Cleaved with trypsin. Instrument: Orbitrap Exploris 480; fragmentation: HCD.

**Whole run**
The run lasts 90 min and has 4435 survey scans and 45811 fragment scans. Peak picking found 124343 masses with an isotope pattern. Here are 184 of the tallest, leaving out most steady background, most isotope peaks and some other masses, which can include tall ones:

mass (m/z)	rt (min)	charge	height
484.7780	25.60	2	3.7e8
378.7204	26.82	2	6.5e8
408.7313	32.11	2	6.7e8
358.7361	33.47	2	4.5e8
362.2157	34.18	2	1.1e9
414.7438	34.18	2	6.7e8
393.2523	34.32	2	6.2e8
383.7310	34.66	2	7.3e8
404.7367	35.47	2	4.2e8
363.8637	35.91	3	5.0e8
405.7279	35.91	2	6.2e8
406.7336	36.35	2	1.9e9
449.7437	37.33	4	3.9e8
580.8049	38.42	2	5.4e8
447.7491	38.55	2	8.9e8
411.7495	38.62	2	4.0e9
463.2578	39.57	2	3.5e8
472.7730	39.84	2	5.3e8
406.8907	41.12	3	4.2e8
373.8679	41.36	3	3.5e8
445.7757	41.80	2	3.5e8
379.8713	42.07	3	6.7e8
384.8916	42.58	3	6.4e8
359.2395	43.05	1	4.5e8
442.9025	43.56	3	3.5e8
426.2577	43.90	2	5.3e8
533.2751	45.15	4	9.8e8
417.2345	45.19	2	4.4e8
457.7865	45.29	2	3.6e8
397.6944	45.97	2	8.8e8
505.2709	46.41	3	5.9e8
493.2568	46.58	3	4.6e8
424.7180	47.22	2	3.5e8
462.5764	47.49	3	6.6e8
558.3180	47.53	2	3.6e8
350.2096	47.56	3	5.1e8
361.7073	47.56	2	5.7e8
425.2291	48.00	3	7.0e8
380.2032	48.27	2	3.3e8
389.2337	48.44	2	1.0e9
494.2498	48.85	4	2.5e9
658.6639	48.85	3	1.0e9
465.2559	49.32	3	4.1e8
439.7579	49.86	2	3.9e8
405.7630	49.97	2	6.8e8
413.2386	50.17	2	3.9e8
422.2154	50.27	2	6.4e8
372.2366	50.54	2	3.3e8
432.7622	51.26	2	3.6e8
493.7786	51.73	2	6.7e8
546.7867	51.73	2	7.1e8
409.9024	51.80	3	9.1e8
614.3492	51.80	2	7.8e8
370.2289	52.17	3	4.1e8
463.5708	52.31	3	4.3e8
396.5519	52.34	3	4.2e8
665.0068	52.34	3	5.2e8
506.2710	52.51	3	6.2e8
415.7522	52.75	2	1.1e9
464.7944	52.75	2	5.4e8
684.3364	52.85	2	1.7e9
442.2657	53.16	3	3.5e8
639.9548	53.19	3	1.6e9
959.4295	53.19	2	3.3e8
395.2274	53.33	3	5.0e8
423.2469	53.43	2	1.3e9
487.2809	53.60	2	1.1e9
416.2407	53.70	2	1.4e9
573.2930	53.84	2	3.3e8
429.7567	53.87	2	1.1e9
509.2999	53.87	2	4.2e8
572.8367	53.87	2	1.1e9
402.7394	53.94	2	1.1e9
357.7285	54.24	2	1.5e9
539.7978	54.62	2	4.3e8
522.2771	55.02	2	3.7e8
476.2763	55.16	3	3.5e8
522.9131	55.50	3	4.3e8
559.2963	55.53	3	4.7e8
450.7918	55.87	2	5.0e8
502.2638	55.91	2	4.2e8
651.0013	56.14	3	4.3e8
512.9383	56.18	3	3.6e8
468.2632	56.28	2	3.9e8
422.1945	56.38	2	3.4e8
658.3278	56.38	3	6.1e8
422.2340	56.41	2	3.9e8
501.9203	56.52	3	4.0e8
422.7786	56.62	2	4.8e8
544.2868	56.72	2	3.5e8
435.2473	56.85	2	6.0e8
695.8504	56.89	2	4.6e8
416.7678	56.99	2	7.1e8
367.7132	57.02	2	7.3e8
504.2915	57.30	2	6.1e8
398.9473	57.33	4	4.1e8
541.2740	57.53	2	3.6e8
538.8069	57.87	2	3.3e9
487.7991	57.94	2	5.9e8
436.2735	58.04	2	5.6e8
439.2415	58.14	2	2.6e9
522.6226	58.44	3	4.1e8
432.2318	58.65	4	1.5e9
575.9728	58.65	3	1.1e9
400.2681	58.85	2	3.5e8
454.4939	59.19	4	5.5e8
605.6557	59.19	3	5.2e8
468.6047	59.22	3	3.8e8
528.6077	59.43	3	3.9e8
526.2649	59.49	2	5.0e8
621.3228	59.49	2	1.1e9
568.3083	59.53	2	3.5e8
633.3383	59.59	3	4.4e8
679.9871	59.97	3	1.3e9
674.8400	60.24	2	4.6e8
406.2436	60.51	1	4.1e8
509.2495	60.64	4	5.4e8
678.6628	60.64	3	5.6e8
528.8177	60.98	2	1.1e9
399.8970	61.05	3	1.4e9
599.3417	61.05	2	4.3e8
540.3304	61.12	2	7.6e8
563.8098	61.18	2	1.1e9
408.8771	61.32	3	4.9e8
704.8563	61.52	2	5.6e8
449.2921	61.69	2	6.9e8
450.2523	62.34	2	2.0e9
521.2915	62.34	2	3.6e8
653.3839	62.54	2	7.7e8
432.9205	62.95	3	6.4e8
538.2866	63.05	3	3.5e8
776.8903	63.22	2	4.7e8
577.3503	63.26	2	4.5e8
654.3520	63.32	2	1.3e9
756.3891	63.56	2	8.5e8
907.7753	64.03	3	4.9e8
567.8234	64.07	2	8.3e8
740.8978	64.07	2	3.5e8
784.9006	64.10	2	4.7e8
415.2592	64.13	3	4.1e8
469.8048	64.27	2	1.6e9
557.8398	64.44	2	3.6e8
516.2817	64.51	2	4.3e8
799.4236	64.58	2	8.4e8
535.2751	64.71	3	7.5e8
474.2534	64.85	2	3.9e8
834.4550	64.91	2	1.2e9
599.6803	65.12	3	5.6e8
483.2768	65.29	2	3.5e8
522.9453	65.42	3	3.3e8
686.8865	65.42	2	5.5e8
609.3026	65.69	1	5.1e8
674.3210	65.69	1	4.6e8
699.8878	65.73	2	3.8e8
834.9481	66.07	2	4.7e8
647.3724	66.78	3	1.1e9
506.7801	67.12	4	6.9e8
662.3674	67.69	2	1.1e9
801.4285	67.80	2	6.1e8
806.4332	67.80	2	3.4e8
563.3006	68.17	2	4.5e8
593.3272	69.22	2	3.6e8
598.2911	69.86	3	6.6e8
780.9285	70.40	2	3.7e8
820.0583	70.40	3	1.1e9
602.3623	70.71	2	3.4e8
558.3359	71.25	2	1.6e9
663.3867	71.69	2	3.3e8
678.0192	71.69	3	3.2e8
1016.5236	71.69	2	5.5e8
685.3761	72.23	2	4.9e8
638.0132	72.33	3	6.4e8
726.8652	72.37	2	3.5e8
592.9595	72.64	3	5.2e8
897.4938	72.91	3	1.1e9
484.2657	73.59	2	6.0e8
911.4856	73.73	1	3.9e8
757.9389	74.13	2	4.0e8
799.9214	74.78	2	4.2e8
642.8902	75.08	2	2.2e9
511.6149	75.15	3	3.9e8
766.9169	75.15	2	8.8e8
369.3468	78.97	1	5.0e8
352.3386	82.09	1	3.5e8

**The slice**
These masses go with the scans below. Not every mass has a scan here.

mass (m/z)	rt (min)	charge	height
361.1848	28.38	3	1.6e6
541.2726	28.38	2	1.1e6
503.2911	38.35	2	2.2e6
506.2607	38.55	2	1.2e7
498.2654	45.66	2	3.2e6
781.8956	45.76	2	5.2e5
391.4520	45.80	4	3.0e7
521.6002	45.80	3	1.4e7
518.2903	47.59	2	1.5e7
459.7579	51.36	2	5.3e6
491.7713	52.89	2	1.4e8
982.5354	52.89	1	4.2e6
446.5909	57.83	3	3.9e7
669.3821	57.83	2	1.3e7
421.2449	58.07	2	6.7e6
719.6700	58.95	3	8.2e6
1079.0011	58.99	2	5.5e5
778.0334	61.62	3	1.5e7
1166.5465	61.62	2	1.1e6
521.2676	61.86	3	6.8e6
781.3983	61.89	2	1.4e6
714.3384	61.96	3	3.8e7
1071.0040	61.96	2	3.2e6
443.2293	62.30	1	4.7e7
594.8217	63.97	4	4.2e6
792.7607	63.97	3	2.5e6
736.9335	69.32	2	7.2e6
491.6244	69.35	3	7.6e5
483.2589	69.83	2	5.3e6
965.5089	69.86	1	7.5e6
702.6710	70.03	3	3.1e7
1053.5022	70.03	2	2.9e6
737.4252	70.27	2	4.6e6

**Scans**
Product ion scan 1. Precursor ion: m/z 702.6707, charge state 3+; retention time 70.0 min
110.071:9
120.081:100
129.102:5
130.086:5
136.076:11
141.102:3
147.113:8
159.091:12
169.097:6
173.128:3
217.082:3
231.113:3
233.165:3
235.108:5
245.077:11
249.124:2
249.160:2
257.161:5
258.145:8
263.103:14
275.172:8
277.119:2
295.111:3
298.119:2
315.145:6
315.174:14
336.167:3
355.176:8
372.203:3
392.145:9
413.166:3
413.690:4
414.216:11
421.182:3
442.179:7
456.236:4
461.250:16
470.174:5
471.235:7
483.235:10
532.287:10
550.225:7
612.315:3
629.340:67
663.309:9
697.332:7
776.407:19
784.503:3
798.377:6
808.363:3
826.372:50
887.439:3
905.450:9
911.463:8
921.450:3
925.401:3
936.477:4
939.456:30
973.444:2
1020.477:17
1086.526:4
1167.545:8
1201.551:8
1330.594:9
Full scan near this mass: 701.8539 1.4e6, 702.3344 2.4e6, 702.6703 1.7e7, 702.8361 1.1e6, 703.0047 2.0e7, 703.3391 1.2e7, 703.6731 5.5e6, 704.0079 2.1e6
Assigned peaks:
* 110.07 = imm. H
* 120.08 = imm. F
* 129.10 = y1-H2O+
* 130.09 = y1-NH3+
* 136.08 = imm. Y
* 141.10 = int PA-CO
* 147.11 = y1+
* 159.09 = imm. W
* 169.10 = int PA
* 217.08 = int DE-CO
* 235.11 = int FD-CO
* 245.08 = int DE
* 249.12 = int EF-CO
* 249.16 = a2+
* 257.16 = y2-H2O+
* 258.15 = y2-NH3+
* 263.10 = int FD
* 275.17 = y2+
* 277.12 = int EF
* 315.15 = int WQ
* 315.17 = y5++
* 355.18 = int PAW
* 392.15 = int FDE
* 413.17 = int GPEE
* 413.69 = b7++
* 414.22 = b3+
* 421.18 = int HGPE
* 461.25 = y3+
* 471.24 = b4+
* 483.24 = int PAWQ
* 532.29 = y4+
* 612.32 = y5-NH3+
* 629.34 = y5+
* 697.33 = b6+
* 776.41 = y6+
* 798.38 = a7+
* 808.36 = b7-H2O+
* 826.37 = b7+
* 887.44 = y7-H2O+
* 905.45 = y7+
* 911.46 = a8+
* 921.45 = b8-H2O+
* 939.46 = b8+
* 1020.48 = y8+
* 1086.53 = b9+
* 1167.55 = y9+
* 1201.55 = b10+
* 1330.59 = b11+
Best candidate: YLHGPEEIFDEFPAWQK, confident, 99%

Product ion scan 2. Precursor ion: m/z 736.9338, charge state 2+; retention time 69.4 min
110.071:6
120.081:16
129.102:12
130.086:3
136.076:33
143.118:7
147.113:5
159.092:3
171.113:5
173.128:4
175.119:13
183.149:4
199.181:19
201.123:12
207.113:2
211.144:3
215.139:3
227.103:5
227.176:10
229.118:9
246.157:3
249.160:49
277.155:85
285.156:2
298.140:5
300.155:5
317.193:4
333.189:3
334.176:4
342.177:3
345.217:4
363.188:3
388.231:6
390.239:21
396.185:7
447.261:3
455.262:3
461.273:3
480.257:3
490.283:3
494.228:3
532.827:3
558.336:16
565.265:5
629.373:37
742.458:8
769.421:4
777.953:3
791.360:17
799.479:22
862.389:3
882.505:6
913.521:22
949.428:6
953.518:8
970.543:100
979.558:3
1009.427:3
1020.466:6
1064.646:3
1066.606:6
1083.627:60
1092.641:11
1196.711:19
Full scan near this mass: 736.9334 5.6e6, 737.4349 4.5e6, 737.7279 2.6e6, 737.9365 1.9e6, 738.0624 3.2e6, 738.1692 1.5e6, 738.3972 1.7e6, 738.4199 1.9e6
Assigned peaks:
* 136.08 = imm. Y
* 175.12 = y1+
* 199.18 = int LI-CO
* 227.18 = int LI
* 246.16 = y2+
* 249.16 = a2+
* 277.16 = b2+
* 285.16 = int IGN
* 317.19 = y3+
* 342.18 = int IGNG
* 388.23 = y4+
* 390.24 = b3+
* 558.34 = y6+
* 629.37 = y7+
* 742.46 = y8+
* 799.48 = y9+
* 913.52 = y10+
* 953.52 = y11-NH3+
* 970.54 = y11+
* 1066.61 = y12-NH3+
* 1083.63 = y12+
* 1196.71 = y13+
Best candidate: YLIIGNGIAGLAAAR, confident, 99%
Probably co-isolated: LGVDLDRLPLVASAPEAMSEK/3 at m/z 737.73, with y1+ 147.11, b2+ 171.11, y3+ 363.19, y4+ 494.23, y5+ 565.27, b7+ 769.42, y7+ 791.36, b8+ 882.51, y9+ 949.43, b9+ 979.56, y10+ 1020.47, b10+ 1092.64

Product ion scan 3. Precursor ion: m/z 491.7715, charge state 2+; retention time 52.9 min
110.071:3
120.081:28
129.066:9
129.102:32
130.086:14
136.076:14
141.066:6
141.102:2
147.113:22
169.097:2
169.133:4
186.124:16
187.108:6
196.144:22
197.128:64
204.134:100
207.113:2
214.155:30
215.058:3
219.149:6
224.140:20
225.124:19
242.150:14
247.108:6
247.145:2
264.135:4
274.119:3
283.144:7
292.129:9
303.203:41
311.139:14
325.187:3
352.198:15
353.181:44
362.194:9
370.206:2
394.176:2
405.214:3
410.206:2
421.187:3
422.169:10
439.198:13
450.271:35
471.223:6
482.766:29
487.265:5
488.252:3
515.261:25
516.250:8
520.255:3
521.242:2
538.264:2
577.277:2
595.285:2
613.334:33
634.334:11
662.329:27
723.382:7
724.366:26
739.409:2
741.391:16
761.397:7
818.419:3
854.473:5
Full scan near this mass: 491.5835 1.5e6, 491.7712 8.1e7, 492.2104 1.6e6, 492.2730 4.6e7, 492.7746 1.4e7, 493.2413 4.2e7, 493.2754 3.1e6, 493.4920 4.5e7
Assigned peaks:
* 120.08 = imm. F
* 129.10 = y1-H2O+
* 130.09 = y1-NH3+
* 136.08 = imm. Y
* 147.11 = y1+
* 186.12 = y2-H2O+
* 187.11 = y2-NH3+
* 204.13 = y2+
* 214.16 = a2+
* 219.15 = int FV-CO
* 224.14 = b2-H2O+
* 225.12 = b2-NH3+
* 242.15 = b2+
* 247.15 = int FV
* 264.14 = int QY-CO
* 283.14 = int YF-CO
* 292.13 = int QY
* 303.20 = y3+
* 311.14 = int YF
* 352.20 = b3-H2O+
* 353.18 = b3-NH3+
* 370.21 = b3+
* 405.21 = int LQY
* 410.21 = int YFV
* 439.20 = int QYF
* 450.27 = y4+
* 482.77 = precursor-H2O++
* 515.26 = b4-H2O+
* 516.25 = b4-NH3+
* 538.26 = int QYFV
* 613.33 = y5+
* 662.33 = b5-H2O+
* 724.37 = y6-NH3+
* 741.39 = y6+
* 761.40 = b6-H2O+
* 818.42 = b7-H2O+
* 854.47 = y7+
Best candidate: QLQYFVGK, confident, 99%

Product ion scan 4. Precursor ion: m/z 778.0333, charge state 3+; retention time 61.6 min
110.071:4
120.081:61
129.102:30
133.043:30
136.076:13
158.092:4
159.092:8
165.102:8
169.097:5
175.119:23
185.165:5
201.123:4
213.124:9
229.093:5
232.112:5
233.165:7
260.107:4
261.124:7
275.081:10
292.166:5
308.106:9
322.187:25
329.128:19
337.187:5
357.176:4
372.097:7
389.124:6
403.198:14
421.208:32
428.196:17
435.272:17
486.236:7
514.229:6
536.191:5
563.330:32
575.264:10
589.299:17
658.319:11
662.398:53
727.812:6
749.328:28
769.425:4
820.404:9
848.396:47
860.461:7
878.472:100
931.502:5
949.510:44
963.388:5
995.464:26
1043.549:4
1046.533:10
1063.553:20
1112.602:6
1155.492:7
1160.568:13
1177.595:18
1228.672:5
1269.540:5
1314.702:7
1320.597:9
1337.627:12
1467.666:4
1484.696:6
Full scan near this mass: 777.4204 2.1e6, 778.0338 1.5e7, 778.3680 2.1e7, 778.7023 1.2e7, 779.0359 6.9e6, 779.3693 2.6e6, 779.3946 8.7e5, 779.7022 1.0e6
Assigned peaks:
* 120.08 = imm. F
* 133.04 = imm. C(cam)
* 136.08 = imm. Y
* 158.09 = y1-NH3+
* 169.10 = int PA
* 175.12 = y1+
* 229.09 = int NN
* 232.11 = int C(cam)V-CO
* 260.11 = int C(cam)V
* 275.08 = int C(cam)N
* 292.17 = b2+
* 308.11 = int FC(cam)
* 322.19 = y2+
* 329.13 = int PAC(cam)
* 389.12 = int C(cam)NN
* 403.20 = b3-H2O+
* 421.21 = b3+
* 428.20 = int PAC(cam)V
* 435.27 = y3+
* 536.19 = int FC(cam)NN
* 563.33 = y4+
* 575.26 = int PAC(cam)VF
* 589.30 = b5+
* 662.40 = y5+
* 727.81 = b12++
* 749.33 = b6+
* 820.40 = a7+
* 848.40 = b7+
* 860.46 = y7-H2O+
* 878.47 = y7+
* 931.50 = y8-H2O+
* 949.51 = y8+
* 995.46 = b8+
* 1046.53 = y9-NH3+
* 1063.55 = y9+
* 1155.49 = b9+
* 1160.57 = y10-NH3+
* 1177.60 = y10+
* 1269.54 = b10+
* 1320.60 = y11-NH3+
* 1337.63 = y11+
* 1467.67 = y12-NH3+
* 1484.70 = y12+
Best candidate: KYEPAC(cam)VFC(cam)NNATDVQIFR, confident, 99%

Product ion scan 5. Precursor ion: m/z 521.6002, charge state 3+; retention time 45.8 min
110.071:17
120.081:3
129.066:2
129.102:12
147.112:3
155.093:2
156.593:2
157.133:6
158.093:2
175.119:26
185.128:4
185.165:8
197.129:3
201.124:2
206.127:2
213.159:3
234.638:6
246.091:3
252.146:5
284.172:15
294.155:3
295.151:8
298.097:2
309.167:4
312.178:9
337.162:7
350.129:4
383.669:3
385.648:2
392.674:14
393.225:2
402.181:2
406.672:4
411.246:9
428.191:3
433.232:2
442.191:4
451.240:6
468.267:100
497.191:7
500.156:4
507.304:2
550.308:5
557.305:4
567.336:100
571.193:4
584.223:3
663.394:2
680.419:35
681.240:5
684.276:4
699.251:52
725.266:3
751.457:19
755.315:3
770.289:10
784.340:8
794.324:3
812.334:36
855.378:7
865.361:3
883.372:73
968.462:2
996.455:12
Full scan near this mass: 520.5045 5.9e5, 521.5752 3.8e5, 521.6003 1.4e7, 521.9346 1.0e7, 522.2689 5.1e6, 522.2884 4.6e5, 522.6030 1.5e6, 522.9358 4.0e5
Assigned peaks:
* 110.07 = imm. H
* 129.07 = b2+
* 156.59 = y2++
* 157.13 = int IA-CO
* 158.09 = y1-NH3+
* 175.12 = y1+
* 185.13 = int IA
* 185.17 = int IV-CO
* 206.13 = y3++
* 213.16 = int IV
* 234.64 = y4++
* 284.17 = y5++
* 294.16 = int GVH
* 295.15 = y2-NH3+
* 298.10 = int HC(cam)
* 309.17 = a4+
* 312.18 = y2+
* 337.16 = b4+
* 350.13 = b7++
* 393.23 = int VGVH
* 406.67 = b8++
* 411.25 = y3+
* 442.19 = b9++
* 451.24 = y4-NH3+
* 468.27 = y4+
* 497.19 = b5+
* 500.16 = int HC(cam)SD
* 550.31 = y5-NH3+
* 567.34 = y5+
* 584.22 = b6+
* 663.39 = y6-NH3+
* 680.42 = y6+
* 681.24 = b7-H2O+
* 699.25 = b7+
* 751.46 = y7+
* 784.34 = a8+
* 794.32 = b8-H2O+
* 812.33 = b8+
* 855.38 = a9+
* 865.36 = b9-H2O+
* 883.37 = b9+
* 968.46 = a10+
* 996.46 = b10+
Best candidate: GAAHC(cam)SDIAIVGVHR, confident, 99%

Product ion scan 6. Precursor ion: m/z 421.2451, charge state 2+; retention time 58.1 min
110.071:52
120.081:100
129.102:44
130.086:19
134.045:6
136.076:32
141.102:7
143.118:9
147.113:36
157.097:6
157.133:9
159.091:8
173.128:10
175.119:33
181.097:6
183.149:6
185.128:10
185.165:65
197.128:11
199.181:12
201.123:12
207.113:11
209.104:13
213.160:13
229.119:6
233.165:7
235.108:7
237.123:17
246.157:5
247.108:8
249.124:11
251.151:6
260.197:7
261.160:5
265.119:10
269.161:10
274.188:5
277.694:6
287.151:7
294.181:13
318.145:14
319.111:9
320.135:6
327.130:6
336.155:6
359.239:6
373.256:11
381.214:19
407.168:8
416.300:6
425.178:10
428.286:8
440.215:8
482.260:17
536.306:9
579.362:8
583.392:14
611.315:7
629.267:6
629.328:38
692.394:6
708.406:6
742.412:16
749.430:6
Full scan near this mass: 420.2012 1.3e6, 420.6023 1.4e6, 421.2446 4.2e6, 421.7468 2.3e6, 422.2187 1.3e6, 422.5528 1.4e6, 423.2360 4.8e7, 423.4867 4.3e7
Assigned peaks:
* 120.08 = imm. F
* 129.10 = y1-H2O+
* 130.09 = y1-NH3+
* 147.11 = y1+
* 185.17 = a2+
* 213.16 = b2+
* 294.18 = y2+
* 318.15 = int FTS-H2O
* 336.16 = int FTS
* 381.21 = y3+
* 482.26 = y4+
* 611.32 = y5-H2O+
* 629.33 = y5+
* 742.41 = y6+
Best candidate: VLFTSFK, confident, 98%
Probably co-isolated: HAESFGVEFLK/3 at m/z 421.88, with b2+ 209.10, y2+ 260.20, b4+ 425.18, y4+ 536.31, b6+ 629.27, y6+ 692.39

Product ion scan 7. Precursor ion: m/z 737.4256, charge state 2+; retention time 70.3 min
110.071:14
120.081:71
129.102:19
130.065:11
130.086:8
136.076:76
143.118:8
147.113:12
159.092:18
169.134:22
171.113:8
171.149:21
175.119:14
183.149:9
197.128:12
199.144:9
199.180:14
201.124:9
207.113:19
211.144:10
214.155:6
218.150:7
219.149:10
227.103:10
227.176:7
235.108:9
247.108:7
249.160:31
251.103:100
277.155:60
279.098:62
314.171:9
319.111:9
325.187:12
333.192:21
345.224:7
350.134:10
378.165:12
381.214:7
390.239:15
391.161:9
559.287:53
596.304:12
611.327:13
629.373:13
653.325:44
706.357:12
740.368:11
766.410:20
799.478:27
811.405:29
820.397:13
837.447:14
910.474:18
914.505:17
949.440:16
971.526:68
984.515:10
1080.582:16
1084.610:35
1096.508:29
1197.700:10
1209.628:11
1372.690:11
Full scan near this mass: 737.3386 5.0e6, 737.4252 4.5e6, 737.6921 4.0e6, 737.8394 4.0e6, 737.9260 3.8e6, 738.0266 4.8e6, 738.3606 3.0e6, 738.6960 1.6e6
Compared with scan 2, this peptide measures about 0.98 Da heavier. Shared peaks include scan 2's b2+, b3+, y1+, y7+ and y9+. Shifted by that mass: that scan's y10+ to 914.51, y11+ to 971.53, y12+ to 1084.61, y13+ to 1197.70.
Assigned peaks:
* 136.08 = imm. Y
* 175.12 = y1+
* 249.16 = a2+
* 277.16 = b2+
* 390.24 = b3+
* 629.37 = y7+
* 799.48 = y9+
* 914.51 = y10+
* 971.53 = y11+
* 1084.61 = y12+
* 1197.70 = y13+
Best candidate: YLIIGN(deam)GIAGLAAAR, confident, 99%

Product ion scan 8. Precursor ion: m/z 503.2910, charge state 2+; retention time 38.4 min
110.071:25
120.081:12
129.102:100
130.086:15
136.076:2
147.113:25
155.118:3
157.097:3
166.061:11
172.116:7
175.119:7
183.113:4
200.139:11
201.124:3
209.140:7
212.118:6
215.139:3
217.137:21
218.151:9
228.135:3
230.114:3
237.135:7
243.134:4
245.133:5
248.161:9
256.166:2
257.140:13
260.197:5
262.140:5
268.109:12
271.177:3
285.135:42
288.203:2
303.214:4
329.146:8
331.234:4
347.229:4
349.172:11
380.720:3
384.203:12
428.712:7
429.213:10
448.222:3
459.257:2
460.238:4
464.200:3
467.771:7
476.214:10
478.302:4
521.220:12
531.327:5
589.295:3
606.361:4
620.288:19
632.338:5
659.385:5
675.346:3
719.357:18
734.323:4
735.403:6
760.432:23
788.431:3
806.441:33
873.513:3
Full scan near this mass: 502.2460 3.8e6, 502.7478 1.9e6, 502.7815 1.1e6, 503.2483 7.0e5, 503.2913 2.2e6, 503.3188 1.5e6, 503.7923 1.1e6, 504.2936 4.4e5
Assigned peaks:
* 120.08 = imm. F
* 129.10 = y1-H2O+
* 130.09 = y1-NH3+
* 147.11 = y1+
* 183.11 = b2-NH3+
* 200.14 = b2+
* 201.12 = y2-NH3+
* 218.15 = y2+
* 271.18 = b3+
* 329.15 = int AEQ
* 331.23 = y3+
* 459.26 = y8-NH3++
* 467.77 = y8++
* 476.21 = int AEQF
* 478.30 = y4+
* 606.36 = y5+
* 675.35 = b6+
* 735.40 = y6+
* 760.43 = a7+
* 788.43 = b7+
* 806.44 = y7+
Best candidate: AKAEQFIAK, confident, 99%
Probably co-isolated: FHVVGDSDK/2 at m/z 502.25, with y2+ 262.14, b2+ 285.14, y3+ 349.17, b3+ 384.20, y4+ 464.20, y5+ 521.22, y6+ 620.29, y7+ 719.36

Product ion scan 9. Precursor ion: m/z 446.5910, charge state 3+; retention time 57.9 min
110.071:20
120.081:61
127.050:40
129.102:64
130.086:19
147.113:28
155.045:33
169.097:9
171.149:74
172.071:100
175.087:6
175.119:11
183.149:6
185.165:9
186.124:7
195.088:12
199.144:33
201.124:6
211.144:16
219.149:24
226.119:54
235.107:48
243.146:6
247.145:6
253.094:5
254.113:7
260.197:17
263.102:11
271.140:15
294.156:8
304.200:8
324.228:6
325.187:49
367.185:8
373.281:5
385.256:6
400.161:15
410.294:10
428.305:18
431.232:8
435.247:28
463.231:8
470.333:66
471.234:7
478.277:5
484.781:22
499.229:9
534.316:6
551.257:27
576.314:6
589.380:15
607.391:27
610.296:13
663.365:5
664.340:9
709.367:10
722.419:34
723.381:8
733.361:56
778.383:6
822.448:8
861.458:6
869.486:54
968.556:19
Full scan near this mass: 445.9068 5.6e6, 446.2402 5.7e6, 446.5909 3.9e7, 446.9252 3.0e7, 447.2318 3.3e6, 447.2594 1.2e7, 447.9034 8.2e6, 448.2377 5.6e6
Assigned peaks:
* 110.07 = imm. H
* 120.08 = imm. F
* 129.10 = y1-H2O+
* 130.09 = y1-NH3+
* 147.11 = y1+
* 155.05 = b2-NH3+
* 171.15 = int VV-CO
* 172.07 = b2+
* 183.15 = int PL-CO
* 199.14 = int VV
* 211.14 = int PL
* 219.15 = int VF-CO
* 235.11 = int FD-CO
* 243.15 = a3+
* 247.15 = int VF
* 253.09 = int DH
* 254.11 = b3-NH3+
* 260.20 = y2+
* 263.10 = int FD
* 271.14 = b3+
* 304.20 = y5++
* 324.23 = int PLI
* 373.28 = y3+
* 400.16 = int FDH
* 435.25 = y7++
* 463.23 = int DHPL
* 470.33 = y4+
* 484.78 = y8++
* 499.23 = int VFDH
* 534.32 = y9++
* 607.39 = y5+
* 722.42 = y6+
* 869.49 = y7+
* 968.56 = y8+
Best candidate: GNVVVFDHPLIK, confident, 99%

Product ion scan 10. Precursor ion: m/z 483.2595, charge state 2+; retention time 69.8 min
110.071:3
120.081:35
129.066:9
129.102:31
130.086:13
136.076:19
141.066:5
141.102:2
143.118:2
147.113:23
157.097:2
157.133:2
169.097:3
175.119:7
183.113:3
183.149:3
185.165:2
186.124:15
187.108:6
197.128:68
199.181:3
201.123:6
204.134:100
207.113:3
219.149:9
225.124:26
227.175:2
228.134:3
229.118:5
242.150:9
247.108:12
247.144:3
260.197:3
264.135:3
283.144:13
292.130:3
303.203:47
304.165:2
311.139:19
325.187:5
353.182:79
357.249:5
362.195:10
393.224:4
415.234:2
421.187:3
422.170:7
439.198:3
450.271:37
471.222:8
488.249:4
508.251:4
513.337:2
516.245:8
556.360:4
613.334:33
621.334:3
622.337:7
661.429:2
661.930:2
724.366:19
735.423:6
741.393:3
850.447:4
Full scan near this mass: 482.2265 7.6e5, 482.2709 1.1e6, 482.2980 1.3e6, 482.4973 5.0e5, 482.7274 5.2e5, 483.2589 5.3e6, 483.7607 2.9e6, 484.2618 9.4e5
Compared with scan 3, the neutral mass is about 17.02 Da lighter. Shared peaks include scan 3's y1+, y2+, y3+, y4+, y5+ and y6+. Moved by the same mass: that scan's b2+ to 225.12, b3+ to 353.18.
Assigned peaks:
* 120.08 = imm. F
* 129.10 = y1-H2O+
* 130.09 = y1-NH3+
* 136.08 = imm. Y
* 147.11 = y1+
* 157.10 = int VG
* 186.12 = y2-H2O+
* 187.11 = y2-NH3+
* 197.13 = a2+
* 204.13 = y2+
* 207.11 = b2-H2O+
* 219.15 = int FV-CO
* 225.12 = b2+
* 242.15 = int LQ
* 247.14 = int FV
* 264.14 = int QY-CO
* 283.14 = int YF-CO
* 292.13 = int QY
* 303.20 = y3+
* 304.17 = int FVG
* 311.14 = int YF
* 325.19 = a3+
* 353.18 = b3+
* 439.20 = int QYF
* 450.27 = y4+
* 488.25 = a4+
* 516.25 = b4+
* 613.33 = y5+
* 724.37 = y6-NH3+
* 741.39 = y6+
Best candidate: (pyro)-QLQYFVGK, confident, 99%

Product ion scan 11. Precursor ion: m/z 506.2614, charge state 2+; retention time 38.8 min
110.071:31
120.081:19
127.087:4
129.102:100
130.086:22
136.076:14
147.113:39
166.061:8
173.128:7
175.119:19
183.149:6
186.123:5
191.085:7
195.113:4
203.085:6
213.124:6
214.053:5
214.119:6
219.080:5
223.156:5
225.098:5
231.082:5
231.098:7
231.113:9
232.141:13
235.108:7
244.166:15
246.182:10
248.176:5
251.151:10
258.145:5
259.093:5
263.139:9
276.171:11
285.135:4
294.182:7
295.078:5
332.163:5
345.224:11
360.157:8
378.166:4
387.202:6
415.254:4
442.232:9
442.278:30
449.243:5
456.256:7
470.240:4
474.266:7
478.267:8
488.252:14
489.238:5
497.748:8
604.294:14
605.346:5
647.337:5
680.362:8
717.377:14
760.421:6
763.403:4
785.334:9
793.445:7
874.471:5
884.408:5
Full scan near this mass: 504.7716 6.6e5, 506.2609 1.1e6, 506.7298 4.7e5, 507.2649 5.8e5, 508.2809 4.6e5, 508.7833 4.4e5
Assigned peaks:
* 120.08 = imm. F
* 129.10 = y1-H2O+
* 130.09 = y1-NH3+
* 147.11 = y1+
* 191.09 = a2+
* 219.08 = b2+
* 332.16 = b3+
* 474.27 = precursor-CH4SO++
* 497.75 = precursor-NH3++
* 680.36 = y5+
* 793.45 = y6+
Best candidate: M(ox)AIEEFKK, doubtful, 30%

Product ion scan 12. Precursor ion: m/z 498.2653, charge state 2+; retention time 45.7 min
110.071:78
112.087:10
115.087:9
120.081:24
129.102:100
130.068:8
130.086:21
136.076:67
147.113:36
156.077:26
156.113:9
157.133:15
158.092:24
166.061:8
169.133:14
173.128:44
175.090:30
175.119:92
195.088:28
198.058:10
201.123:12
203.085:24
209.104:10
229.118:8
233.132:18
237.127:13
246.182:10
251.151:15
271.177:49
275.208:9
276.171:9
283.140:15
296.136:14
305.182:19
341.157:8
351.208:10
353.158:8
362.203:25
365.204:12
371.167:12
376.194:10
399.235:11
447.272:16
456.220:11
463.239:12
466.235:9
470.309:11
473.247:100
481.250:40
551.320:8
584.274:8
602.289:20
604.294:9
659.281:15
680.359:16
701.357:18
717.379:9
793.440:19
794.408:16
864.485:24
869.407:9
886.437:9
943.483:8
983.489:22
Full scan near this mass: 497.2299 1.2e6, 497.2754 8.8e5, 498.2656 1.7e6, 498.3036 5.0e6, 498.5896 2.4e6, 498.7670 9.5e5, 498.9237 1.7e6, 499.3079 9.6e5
Assigned peaks:
* 120.08 = imm. F
* 129.10 = y1-H2O+
* 130.09 = y1-NH3+
* 147.11 = y1+
* 175.09 = a2+
* 203.09 = b2+
* 275.21 = y2+
* 551.32 = y4+
* 680.36 = y5+
* 793.44 = y6+
* 864.49 = y7+
Best candidate: MAIEEFKK, fairly confident, 95%
Probably co-isolated: M(ox)IIHPGQVEPSNR/3 at m/z 498.59, with y1+ 175.12, y3+ 376.19, y4+ 473.25, y5+ 602.29, y6+ 701.36, y8+ 886.44, y9+ 983.49

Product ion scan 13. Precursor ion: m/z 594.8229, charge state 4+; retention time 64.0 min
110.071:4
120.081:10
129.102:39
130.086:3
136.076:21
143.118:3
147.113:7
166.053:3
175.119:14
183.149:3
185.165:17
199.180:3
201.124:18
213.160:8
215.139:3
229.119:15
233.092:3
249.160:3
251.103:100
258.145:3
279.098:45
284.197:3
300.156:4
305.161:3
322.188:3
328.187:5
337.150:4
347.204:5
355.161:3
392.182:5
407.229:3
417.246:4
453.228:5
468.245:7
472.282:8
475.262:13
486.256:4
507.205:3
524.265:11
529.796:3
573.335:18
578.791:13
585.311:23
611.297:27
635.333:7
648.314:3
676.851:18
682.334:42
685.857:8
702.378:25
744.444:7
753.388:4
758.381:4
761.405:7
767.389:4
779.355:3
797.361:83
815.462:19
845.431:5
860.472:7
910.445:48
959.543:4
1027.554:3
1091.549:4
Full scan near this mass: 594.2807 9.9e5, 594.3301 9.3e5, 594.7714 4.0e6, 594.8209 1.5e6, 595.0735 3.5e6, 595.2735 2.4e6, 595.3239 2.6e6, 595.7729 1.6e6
Assigned peaks:
* 110.07 = imm. H
* 120.08 = imm. F
* 136.08 = imm. Y
* 175.12 = y1+
* 347.20 = y3+
* 475.26 = y4+
* 578.79 = b10++
* 585.31 = b5-H2O+
* 635.33 = b11++
* 676.85 = b12-H2O++
* 685.86 = b12++
* 744.44 = y7+
* 758.38 = b13-H2O++
* 767.39 = b13++
* 845.43 = b15++
Best candidate: IRFDALTSHDITYVGIVQTAR, fairly confident, 90%
Probably co-isolated: DIVVLDADLSK/2 at m/z 594.33, with y1+ 147.11, b2+ 229.12, b3+ 328.19, y7+ 761.41, y8+ 860.47, y9+ 959.54

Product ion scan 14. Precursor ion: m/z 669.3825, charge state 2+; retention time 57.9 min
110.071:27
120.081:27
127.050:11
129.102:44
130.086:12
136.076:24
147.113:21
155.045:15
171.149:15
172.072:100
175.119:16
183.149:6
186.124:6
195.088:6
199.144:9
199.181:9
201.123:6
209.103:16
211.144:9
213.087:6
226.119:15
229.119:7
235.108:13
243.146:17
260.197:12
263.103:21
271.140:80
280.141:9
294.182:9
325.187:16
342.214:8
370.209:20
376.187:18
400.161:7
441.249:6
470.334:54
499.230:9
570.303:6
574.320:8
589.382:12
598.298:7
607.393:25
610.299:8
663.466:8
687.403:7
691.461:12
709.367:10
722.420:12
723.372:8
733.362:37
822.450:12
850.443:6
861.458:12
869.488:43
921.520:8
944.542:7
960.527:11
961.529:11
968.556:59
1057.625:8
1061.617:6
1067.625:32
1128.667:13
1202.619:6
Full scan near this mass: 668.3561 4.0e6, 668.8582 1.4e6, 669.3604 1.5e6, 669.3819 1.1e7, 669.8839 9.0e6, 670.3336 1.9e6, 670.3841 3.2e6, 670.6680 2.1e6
The same neutral mass as scan 9, at another charge and at about the same time. Shared peaks include that scan's b3+, y1+, y2+, y4+, y5+, y6+, y7+ and y8+.
Assigned peaks:
* 110.07 = imm. H
* 120.08 = imm. F
* 129.10 = y1-H2O+
* 130.09 = y1-NH3+
* 147.11 = y1+
* 155.05 = b2-NH3+
* 171.15 = int VV-CO
* 172.07 = b2+
* 183.15 = int PL-CO
* 199.14 = int VV
* 211.14 = int PL
* 235.11 = int FD-CO
* 243.15 = a3+
* 260.20 = y2+
* 263.10 = int FD
* 271.14 = b3+
* 342.21 = a4+
* 370.21 = b4+
* 400.16 = int FDH
* 470.33 = y4+
* 499.23 = int VFDH
* 607.39 = y5+
* 722.42 = y6+
* 869.49 = y7+
* 968.56 = y8+
* 1067.63 = y9+
Best candidate: GNVVVFDHPLIK, confident, 99%

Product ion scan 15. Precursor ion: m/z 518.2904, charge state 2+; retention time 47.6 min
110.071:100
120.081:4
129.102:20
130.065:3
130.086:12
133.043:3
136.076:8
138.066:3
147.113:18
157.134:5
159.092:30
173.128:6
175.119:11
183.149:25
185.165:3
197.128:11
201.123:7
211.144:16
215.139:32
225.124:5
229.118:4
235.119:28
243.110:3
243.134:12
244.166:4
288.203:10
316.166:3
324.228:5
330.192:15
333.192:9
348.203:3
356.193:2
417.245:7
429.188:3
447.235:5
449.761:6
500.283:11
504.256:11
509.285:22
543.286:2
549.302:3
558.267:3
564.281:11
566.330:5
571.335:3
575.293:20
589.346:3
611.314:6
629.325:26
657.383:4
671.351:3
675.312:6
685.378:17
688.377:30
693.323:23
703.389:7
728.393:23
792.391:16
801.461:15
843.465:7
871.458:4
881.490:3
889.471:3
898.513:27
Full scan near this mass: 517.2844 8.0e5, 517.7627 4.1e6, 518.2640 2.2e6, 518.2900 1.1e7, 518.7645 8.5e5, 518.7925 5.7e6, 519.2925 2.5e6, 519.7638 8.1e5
Assigned peaks:
* 110.07 = imm. H
* 129.10 = y1-H2O+
* 130.09 = y1-NH3+
* 147.11 = y1+
* 159.09 = imm. W
* 183.15 = int PI-CO
* 211.14 = int PI
* 235.12 = b2+
* 243.11 = int AGN
* 316.17 = y2-NH3+
* 324.23 = int PII
* 330.19 = b3-H2O+
* 333.19 = y2+
* 348.20 = b3+
* 356.19 = int IAGN
* 429.19 = int AGNW
* 447.24 = y3+
* 449.76 = y8++
* 504.26 = y4+
* 509.29 = precursor-H2O++
* 558.27 = y5-NH3+
* 566.33 = int PIIAGN
* 571.34 = b6-H2O+
* 575.29 = y5+
* 589.35 = b6+
* 671.35 = y6-NH3+
* 685.38 = b7-H2O+
* 688.38 = y6+
* 703.39 = b7+
* 801.46 = y7+
* 871.46 = b8-H2O+
* 881.49 = y8-NH3+
* 889.47 = b8+
* 898.51 = y8+
Best candidate: HPIIAGNWK, confident, 99%

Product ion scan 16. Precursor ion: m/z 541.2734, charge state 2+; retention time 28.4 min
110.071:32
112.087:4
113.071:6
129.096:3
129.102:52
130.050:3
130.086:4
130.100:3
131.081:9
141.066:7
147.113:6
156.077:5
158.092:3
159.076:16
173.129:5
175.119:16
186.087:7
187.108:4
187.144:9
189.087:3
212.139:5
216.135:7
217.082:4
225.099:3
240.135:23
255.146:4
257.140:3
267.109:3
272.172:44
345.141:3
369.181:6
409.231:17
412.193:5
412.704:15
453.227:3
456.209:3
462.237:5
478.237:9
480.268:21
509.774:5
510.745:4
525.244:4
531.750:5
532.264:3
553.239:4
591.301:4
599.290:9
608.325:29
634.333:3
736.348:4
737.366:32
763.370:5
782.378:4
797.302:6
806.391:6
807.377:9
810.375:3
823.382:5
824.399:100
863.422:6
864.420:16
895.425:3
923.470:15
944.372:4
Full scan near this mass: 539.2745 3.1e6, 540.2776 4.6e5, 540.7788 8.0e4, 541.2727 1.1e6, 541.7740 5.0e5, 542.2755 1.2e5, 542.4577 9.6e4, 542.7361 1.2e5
Assigned peaks:
* 110.07 = imm. H
* 112.09 = imm. R-NH3
* 131.08 = a2+
* 141.07 = b2-H2O+
* 158.09 = y1-NH3+
* 159.08 = b2+
* 175.12 = y1+
* 187.11 = int VS
* 189.09 = int SE-CO
* 217.08 = int SE
* 240.14 = b3-H2O+
* 255.15 = y2-NH3+
* 272.17 = y2+
* 345.14 = int SEQ
* 409.23 = y3+
* 412.70 = y7++
* 456.21 = b5-H2O+
* 462.24 = y8++
* 480.27 = y4+
* 532.26 = precursor-H2O++
* 591.30 = y5-NH3+
* 608.33 = y5+
* 737.37 = y6+
* 782.38 = a8+
* 806.39 = y7-H2O+
* 807.38 = y7-NH3+
* 810.38 = b8+
* 824.40 = y7+
* 923.47 = y8+
Best candidate: GTVSEQAHPR, confident, 99%

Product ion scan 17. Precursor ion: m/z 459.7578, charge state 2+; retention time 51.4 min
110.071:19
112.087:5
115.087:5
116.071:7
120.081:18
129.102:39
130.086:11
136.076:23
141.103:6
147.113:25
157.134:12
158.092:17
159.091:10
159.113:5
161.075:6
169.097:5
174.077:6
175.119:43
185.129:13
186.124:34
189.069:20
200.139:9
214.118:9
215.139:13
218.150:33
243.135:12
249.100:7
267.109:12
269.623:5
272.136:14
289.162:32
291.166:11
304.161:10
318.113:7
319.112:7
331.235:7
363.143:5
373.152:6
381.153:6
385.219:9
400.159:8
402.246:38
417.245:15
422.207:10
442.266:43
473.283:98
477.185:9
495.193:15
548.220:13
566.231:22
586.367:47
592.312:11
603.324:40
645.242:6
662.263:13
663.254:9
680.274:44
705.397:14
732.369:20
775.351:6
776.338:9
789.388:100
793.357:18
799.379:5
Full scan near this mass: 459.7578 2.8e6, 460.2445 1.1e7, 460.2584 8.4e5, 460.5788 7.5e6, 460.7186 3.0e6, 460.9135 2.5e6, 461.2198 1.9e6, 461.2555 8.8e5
Assigned peaks:
* 129.10 = y1-H2O+
* 130.09 = y1-NH3+
* 147.11 = y1+
* 186.12 = a2+
* 214.12 = b2+
* 291.17 = y3+
* 422.21 = y4+
* 592.31 = y6+
* 705.40 = y7+
Best candidate: NVIAVMSGK, fairly confident, 90%
Probably co-isolated: EHNNANILALGGR/3 at m/z 460.24, with y1+ 175.12, b2+ 267.11, y3+ 289.16, b3+ 381.15, y4+ 402.25, y5+ 473.28, b4+ 495.19, b5+ 566.23, y6+ 586.37, b6+ 680.27, b7+ 793.36

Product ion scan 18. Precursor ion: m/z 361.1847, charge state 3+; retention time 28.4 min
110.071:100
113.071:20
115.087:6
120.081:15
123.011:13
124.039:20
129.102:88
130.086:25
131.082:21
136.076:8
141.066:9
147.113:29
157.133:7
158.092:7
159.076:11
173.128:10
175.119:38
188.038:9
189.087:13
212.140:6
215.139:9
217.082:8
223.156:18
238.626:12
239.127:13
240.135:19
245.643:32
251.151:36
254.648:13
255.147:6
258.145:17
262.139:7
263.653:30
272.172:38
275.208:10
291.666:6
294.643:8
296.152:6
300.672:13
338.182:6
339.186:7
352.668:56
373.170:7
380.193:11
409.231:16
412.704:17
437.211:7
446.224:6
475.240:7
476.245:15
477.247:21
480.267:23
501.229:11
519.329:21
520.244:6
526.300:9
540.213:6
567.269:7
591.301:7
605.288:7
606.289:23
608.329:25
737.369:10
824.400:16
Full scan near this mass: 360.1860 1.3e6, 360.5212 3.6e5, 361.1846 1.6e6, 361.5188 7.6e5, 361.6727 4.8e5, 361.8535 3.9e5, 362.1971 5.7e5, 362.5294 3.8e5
Same neutral mass as scan 16, in a different charge state and at about the same time. Recurring here: scan 16's y1+, y2+, y3+, y4+, y5+, y6+, y7+ and y7++.
Assigned peaks:
* 110.07 = imm. H
* 131.08 = a2+
* 141.07 = b2-H2O+
* 158.09 = y1-NH3+
* 159.08 = b2+
* 175.12 = y1+
* 240.14 = b3-H2O+
* 255.15 = y2-NH3+
* 258.15 = b3+
* 272.17 = y2+
* 296.15 = y5-NH3++
* 409.23 = y3+
* 412.70 = y7++
* 480.27 = y4+
* 591.30 = y5-NH3+
* 608.33 = y5+
* 737.37 = y6+
* 824.40 = y7+
Best candidate: GTVSEQAHPR, confident, 99%

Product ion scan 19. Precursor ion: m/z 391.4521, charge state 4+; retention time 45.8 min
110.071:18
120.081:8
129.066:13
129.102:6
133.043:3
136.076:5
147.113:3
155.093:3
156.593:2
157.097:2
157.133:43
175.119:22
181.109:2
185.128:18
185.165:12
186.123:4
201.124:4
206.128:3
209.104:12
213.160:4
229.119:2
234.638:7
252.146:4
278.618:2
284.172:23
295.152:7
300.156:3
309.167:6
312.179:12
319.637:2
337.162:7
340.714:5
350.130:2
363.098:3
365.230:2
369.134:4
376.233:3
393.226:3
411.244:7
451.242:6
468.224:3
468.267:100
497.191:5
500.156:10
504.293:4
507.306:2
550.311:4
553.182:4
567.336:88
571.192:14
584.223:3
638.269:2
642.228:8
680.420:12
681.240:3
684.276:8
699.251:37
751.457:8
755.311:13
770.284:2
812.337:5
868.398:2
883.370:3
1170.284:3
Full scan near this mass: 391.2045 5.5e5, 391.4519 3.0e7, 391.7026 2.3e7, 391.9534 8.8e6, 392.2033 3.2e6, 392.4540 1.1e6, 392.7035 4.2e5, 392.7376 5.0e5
The same neutral mass as scan 5, at another charge and at about the same time. The peaks in common include scan 5's y3+, y3++, y4+, y4++, y5+, y5++, y6+ and y7+.
Assigned peaks:
* 110.07 = imm. H
* 129.07 = b2+
* 129.10 = int VG-CO
* 133.04 = imm. C(cam)
* 156.59 = y2++
* 157.10 = int VG
* 157.13 = int IA-CO
* 175.12 = y1+
* 181.11 = int AH-CO
* 185.13 = int IA
* 185.17 = int IV-CO
* 201.12 = int DI-CO
* 206.13 = y3++
* 209.10 = int AH
* 213.16 = int IV
* 229.12 = int DI
* 234.64 = y4++
* 284.17 = y5++
* 295.15 = y2-NH3+
* 300.16 = int DIA
* 309.17 = a4+
* 312.18 = y2+
* 337.16 = b4+
* 340.71 = y6++
* 350.13 = b7++
* 363.10 = int C(cam)SD
* 369.13 = int AHC(cam)
* 376.23 = y7++
* 393.23 = int VGVH
* 411.24 = y3+
* 451.24 = y4-NH3+
* 468.27 = y4+
* 497.19 = b5+
* 500.16 = int HC(cam)SD
* 550.31 = y5-NH3+
* 567.34 = y5+
* 584.22 = b6+
* 680.42 = y6+
* 681.24 = b7-H2O+
* 699.25 = b7+
* 751.46 = y7+
* 812.34 = b8+
* 883.37 = b9+
Best candidate: GAAHC(cam)SDIAIVGVHR, confident, 99%

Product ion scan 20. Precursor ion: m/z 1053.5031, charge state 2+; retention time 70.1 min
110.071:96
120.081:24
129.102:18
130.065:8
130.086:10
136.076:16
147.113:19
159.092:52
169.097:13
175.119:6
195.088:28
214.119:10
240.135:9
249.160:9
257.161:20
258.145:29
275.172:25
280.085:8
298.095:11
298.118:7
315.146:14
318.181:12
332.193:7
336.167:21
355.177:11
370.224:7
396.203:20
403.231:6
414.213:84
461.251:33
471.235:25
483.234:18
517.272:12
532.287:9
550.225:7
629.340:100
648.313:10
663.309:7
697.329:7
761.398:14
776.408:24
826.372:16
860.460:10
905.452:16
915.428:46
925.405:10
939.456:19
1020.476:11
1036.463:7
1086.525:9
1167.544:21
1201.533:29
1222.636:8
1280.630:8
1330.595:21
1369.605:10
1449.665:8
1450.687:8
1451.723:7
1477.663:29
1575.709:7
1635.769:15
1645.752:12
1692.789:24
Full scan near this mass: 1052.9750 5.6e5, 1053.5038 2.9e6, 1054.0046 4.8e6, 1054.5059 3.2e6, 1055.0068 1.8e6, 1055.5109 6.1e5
Same neutral mass as scan 1, in a different charge state and at about the same time. Recurring here: scan 1's y2+, y3+, y4+, y5+, y6+, y7+, y8+ and y9+.
Assigned peaks:
* 110.07 = imm. H
* 120.08 = imm. F
* 129.10 = y1-H2O+
* 130.09 = y1-NH3+
* 136.08 = imm. Y
* 147.11 = y1+
* 159.09 = imm. W
* 169.10 = int PA
* 195.09 = int HG
* 249.16 = a2+
* 257.16 = y2-H2O+
* 258.15 = y2-NH3+
* 275.17 = y2+
* 315.15 = int WQ
* 355.18 = int PAW
* 396.20 = b3-H2O+
* 414.21 = b3+
* 461.25 = y3+
* 471.24 = b4+
* 483.23 = int PAWQ
* 532.29 = y4+
* 629.34 = y5+
* 697.33 = b6+
* 776.41 = y6+
* 826.37 = b7+
* 905.45 = y7+
* 915.43 = y15++
* 939.46 = b8+
* 1020.48 = y8+
* 1086.53 = b9+
* 1167.54 = y9+
* 1280.63 = y10+
* 1330.60 = b11+
* 1449.67 = a12+
* 1477.66 = b12+
* 1635.77 = y13+
* 1645.75 = b14+
* 1692.79 = y14+
Best candidate: YLHGPEEIFDEFPAWQK, confident, 99%

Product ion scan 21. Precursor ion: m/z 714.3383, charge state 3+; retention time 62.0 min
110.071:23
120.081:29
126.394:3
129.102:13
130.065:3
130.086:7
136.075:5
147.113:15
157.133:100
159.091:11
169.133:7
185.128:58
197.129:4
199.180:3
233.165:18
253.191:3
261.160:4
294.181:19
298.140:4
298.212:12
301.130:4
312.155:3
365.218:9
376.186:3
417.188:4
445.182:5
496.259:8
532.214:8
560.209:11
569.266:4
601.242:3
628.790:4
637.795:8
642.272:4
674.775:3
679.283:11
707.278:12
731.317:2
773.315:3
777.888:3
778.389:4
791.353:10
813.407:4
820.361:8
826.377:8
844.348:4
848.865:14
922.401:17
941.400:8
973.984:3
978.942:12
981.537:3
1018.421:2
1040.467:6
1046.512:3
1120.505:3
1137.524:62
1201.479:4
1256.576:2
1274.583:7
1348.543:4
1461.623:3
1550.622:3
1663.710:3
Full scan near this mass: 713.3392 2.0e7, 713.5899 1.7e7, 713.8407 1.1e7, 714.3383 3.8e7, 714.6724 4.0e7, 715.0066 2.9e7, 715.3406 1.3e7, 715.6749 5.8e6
Assigned peaks:
* 110.07 = imm. H
* 120.08 = imm. F
* 129.10 = y1-H2O+
* 130.09 = y1-NH3+
* 136.08 = imm. Y
* 147.11 = y1+
* 157.13 = a2+
* 169.13 = int PV-CO
* 185.13 = b2+
* 197.13 = int PV
* 233.17 = int LF-CO
* 261.16 = int LF
* 294.18 = y2+
* 298.21 = b3+
* 301.13 = int YH
* 312.16 = int PVD
* 365.22 = y3+
* 376.19 = int LFD
* 445.18 = int GSYH
* 496.26 = y4+
* 569.27 = y10++
* 628.79 = y11-H2O++
* 637.80 = y11++
* 642.27 = int PVDSNE
* 791.35 = y14++
* 826.38 = y7+
* 848.87 = y15++
* 922.40 = y16++
* 941.40 = y8+
* 978.94 = y17++
* 1040.47 = y9+
* 1120.51 = y10-NH3+
* 1137.52 = y10+
* 1256.58 = y11-H2O+
* 1274.58 = y11+
Best candidate: AILFDGSYHPVDSNEMAFK, confident, 99%

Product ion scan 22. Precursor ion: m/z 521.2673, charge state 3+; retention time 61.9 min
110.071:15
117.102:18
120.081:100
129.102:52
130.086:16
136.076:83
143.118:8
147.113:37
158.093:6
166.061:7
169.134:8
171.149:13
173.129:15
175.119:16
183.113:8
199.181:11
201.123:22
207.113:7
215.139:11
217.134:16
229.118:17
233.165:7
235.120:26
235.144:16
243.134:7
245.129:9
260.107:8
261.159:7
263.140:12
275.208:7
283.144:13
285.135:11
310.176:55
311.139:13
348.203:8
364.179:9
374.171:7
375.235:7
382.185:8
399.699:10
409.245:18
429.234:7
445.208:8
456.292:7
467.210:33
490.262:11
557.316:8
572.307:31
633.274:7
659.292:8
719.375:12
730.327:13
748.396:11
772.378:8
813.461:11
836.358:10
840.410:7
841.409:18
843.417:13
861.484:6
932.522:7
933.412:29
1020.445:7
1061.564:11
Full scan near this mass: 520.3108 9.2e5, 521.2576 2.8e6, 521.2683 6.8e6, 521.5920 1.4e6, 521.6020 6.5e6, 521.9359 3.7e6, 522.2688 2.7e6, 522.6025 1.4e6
Assigned peaks:
* 110.07 = imm. H
* 120.08 = imm. F
* 129.10 = y1-H2O+
* 130.09 = y1-NH3+
* 136.08 = imm. Y
* 147.11 = y1+
* 310.18 = y2+
* 348.20 = b3+
* 382.19 = int PHF
* 409.25 = y3+
* 572.31 = y4+
* 659.29 = int PHFYN
* 719.38 = y5+
* 730.33 = int PHFYNA
* 772.38 = b6+
* 843.42 = b7+
Best candidate: IPHFYNAFYVYK, confident, 99%

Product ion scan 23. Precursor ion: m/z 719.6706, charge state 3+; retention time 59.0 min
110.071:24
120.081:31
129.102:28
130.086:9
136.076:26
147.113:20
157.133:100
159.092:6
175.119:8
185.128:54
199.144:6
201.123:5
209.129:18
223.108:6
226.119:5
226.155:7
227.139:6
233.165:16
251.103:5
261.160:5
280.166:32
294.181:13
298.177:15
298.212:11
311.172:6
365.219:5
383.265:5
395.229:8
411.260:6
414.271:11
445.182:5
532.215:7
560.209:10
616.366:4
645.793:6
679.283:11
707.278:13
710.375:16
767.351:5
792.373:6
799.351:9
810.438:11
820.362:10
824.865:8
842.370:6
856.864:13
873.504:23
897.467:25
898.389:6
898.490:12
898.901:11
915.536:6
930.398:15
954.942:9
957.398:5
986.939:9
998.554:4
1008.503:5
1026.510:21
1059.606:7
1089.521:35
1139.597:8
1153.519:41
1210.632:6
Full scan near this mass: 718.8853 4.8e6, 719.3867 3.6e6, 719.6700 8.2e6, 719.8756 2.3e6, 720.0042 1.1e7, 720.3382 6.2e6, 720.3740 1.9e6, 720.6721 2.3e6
Against scan 21, the neutral mass is about 16.00 Da heavier. Shared peaks include scan 21's b2+, b3+, y1+, y2+ and y3+. Shifted by that mass, divided by the ion's charge: that scan's y7+ to 842.37, y8+ to 957.40, y10+ to 1153.52, y11++ to 645.79, y14++ to 799.35.
Assigned peaks:
* 110.07 = imm. H
* 120.08 = imm. F
* 129.10 = y1-H2O+
* 130.09 = y1-NH3+
* 136.08 = imm. Y
* 147.11 = y1+
* 157.13 = a2+
* 185.13 = b2+
* 223.11 = int SY-CO
* 233.17 = int LF-CO
* 251.10 = int SY
* 261.16 = int LF
* 294.18 = y2+
* 298.21 = b3+
* 365.22 = y3+
* 445.18 = int GSYH
* 645.79 = y11++
* 767.35 = y14-CH4SO++
* 799.35 = y14++
* 824.87 = y15-CH4SO++
* 842.37 = y7+
* 856.86 = y15++
* 930.40 = y16++
* 954.94 = y17-CH4SO++
* 957.40 = y8+
* 986.94 = y17++
* 1089.52 = y10-CH4SO+
* 1153.52 = y10+
Best candidate: AILFDGSYHPVDSNEM(ox)AFK, confident, 99%

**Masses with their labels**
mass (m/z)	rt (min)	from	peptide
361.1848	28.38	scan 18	GTVSEQAHPR
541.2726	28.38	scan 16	GTVSEQAHPR
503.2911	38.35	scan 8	AKAEQFIAK
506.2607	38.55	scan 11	M(ox)AIEEFKK (only a guess)
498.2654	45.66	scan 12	MAIEEFKK
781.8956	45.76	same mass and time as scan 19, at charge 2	GAAHC(cam)SDIAIVGVHR
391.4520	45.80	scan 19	GAAHC(cam)SDIAIVGVHR
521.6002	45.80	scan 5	GAAHC(cam)SDIAIVGVHR
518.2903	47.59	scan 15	HPIIAGNWK
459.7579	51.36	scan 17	NVIAVMSGK
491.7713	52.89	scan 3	QLQYFVGK
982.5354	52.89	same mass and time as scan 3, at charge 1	QLQYFVGK
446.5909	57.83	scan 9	GNVVVFDHPLIK
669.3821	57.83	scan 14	GNVVVFDHPLIK
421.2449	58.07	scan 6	VLFTSFK
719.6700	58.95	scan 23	AILFDGSYHPVDSNEM(ox)AFK
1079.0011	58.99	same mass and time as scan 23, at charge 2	AILFDGSYHPVDSNEM(ox)AFK
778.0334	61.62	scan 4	KYEPAC(cam)VFC(cam)NNATDVQIFR
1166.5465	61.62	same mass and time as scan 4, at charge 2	KYEPAC(cam)VFC(cam)NNATDVQIFR
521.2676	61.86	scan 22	IPHFYNAFYVYK
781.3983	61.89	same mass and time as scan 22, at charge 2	IPHFYNAFYVYK
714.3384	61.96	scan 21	AILFDGSYHPVDSNEMAFK
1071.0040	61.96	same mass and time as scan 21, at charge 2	AILFDGSYHPVDSNEMAFK
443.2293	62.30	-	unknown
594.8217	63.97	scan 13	IRFDALTSHDITYVGIVQTAR
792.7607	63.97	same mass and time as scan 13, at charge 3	IRFDALTSHDITYVGIVQTAR
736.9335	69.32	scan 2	YLIIGNGIAGLAAAR
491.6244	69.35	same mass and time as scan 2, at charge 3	YLIIGNGIAGLAAAR
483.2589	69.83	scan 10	(pyro)-QLQYFVGK
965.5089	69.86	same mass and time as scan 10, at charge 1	(pyro)-QLQYFVGK
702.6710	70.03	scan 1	YLHGPEEIFDEFPAWQK
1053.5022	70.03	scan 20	YLHGPEEIFDEFPAWQK
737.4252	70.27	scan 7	YLIIGN(deam)GIAGLAAAR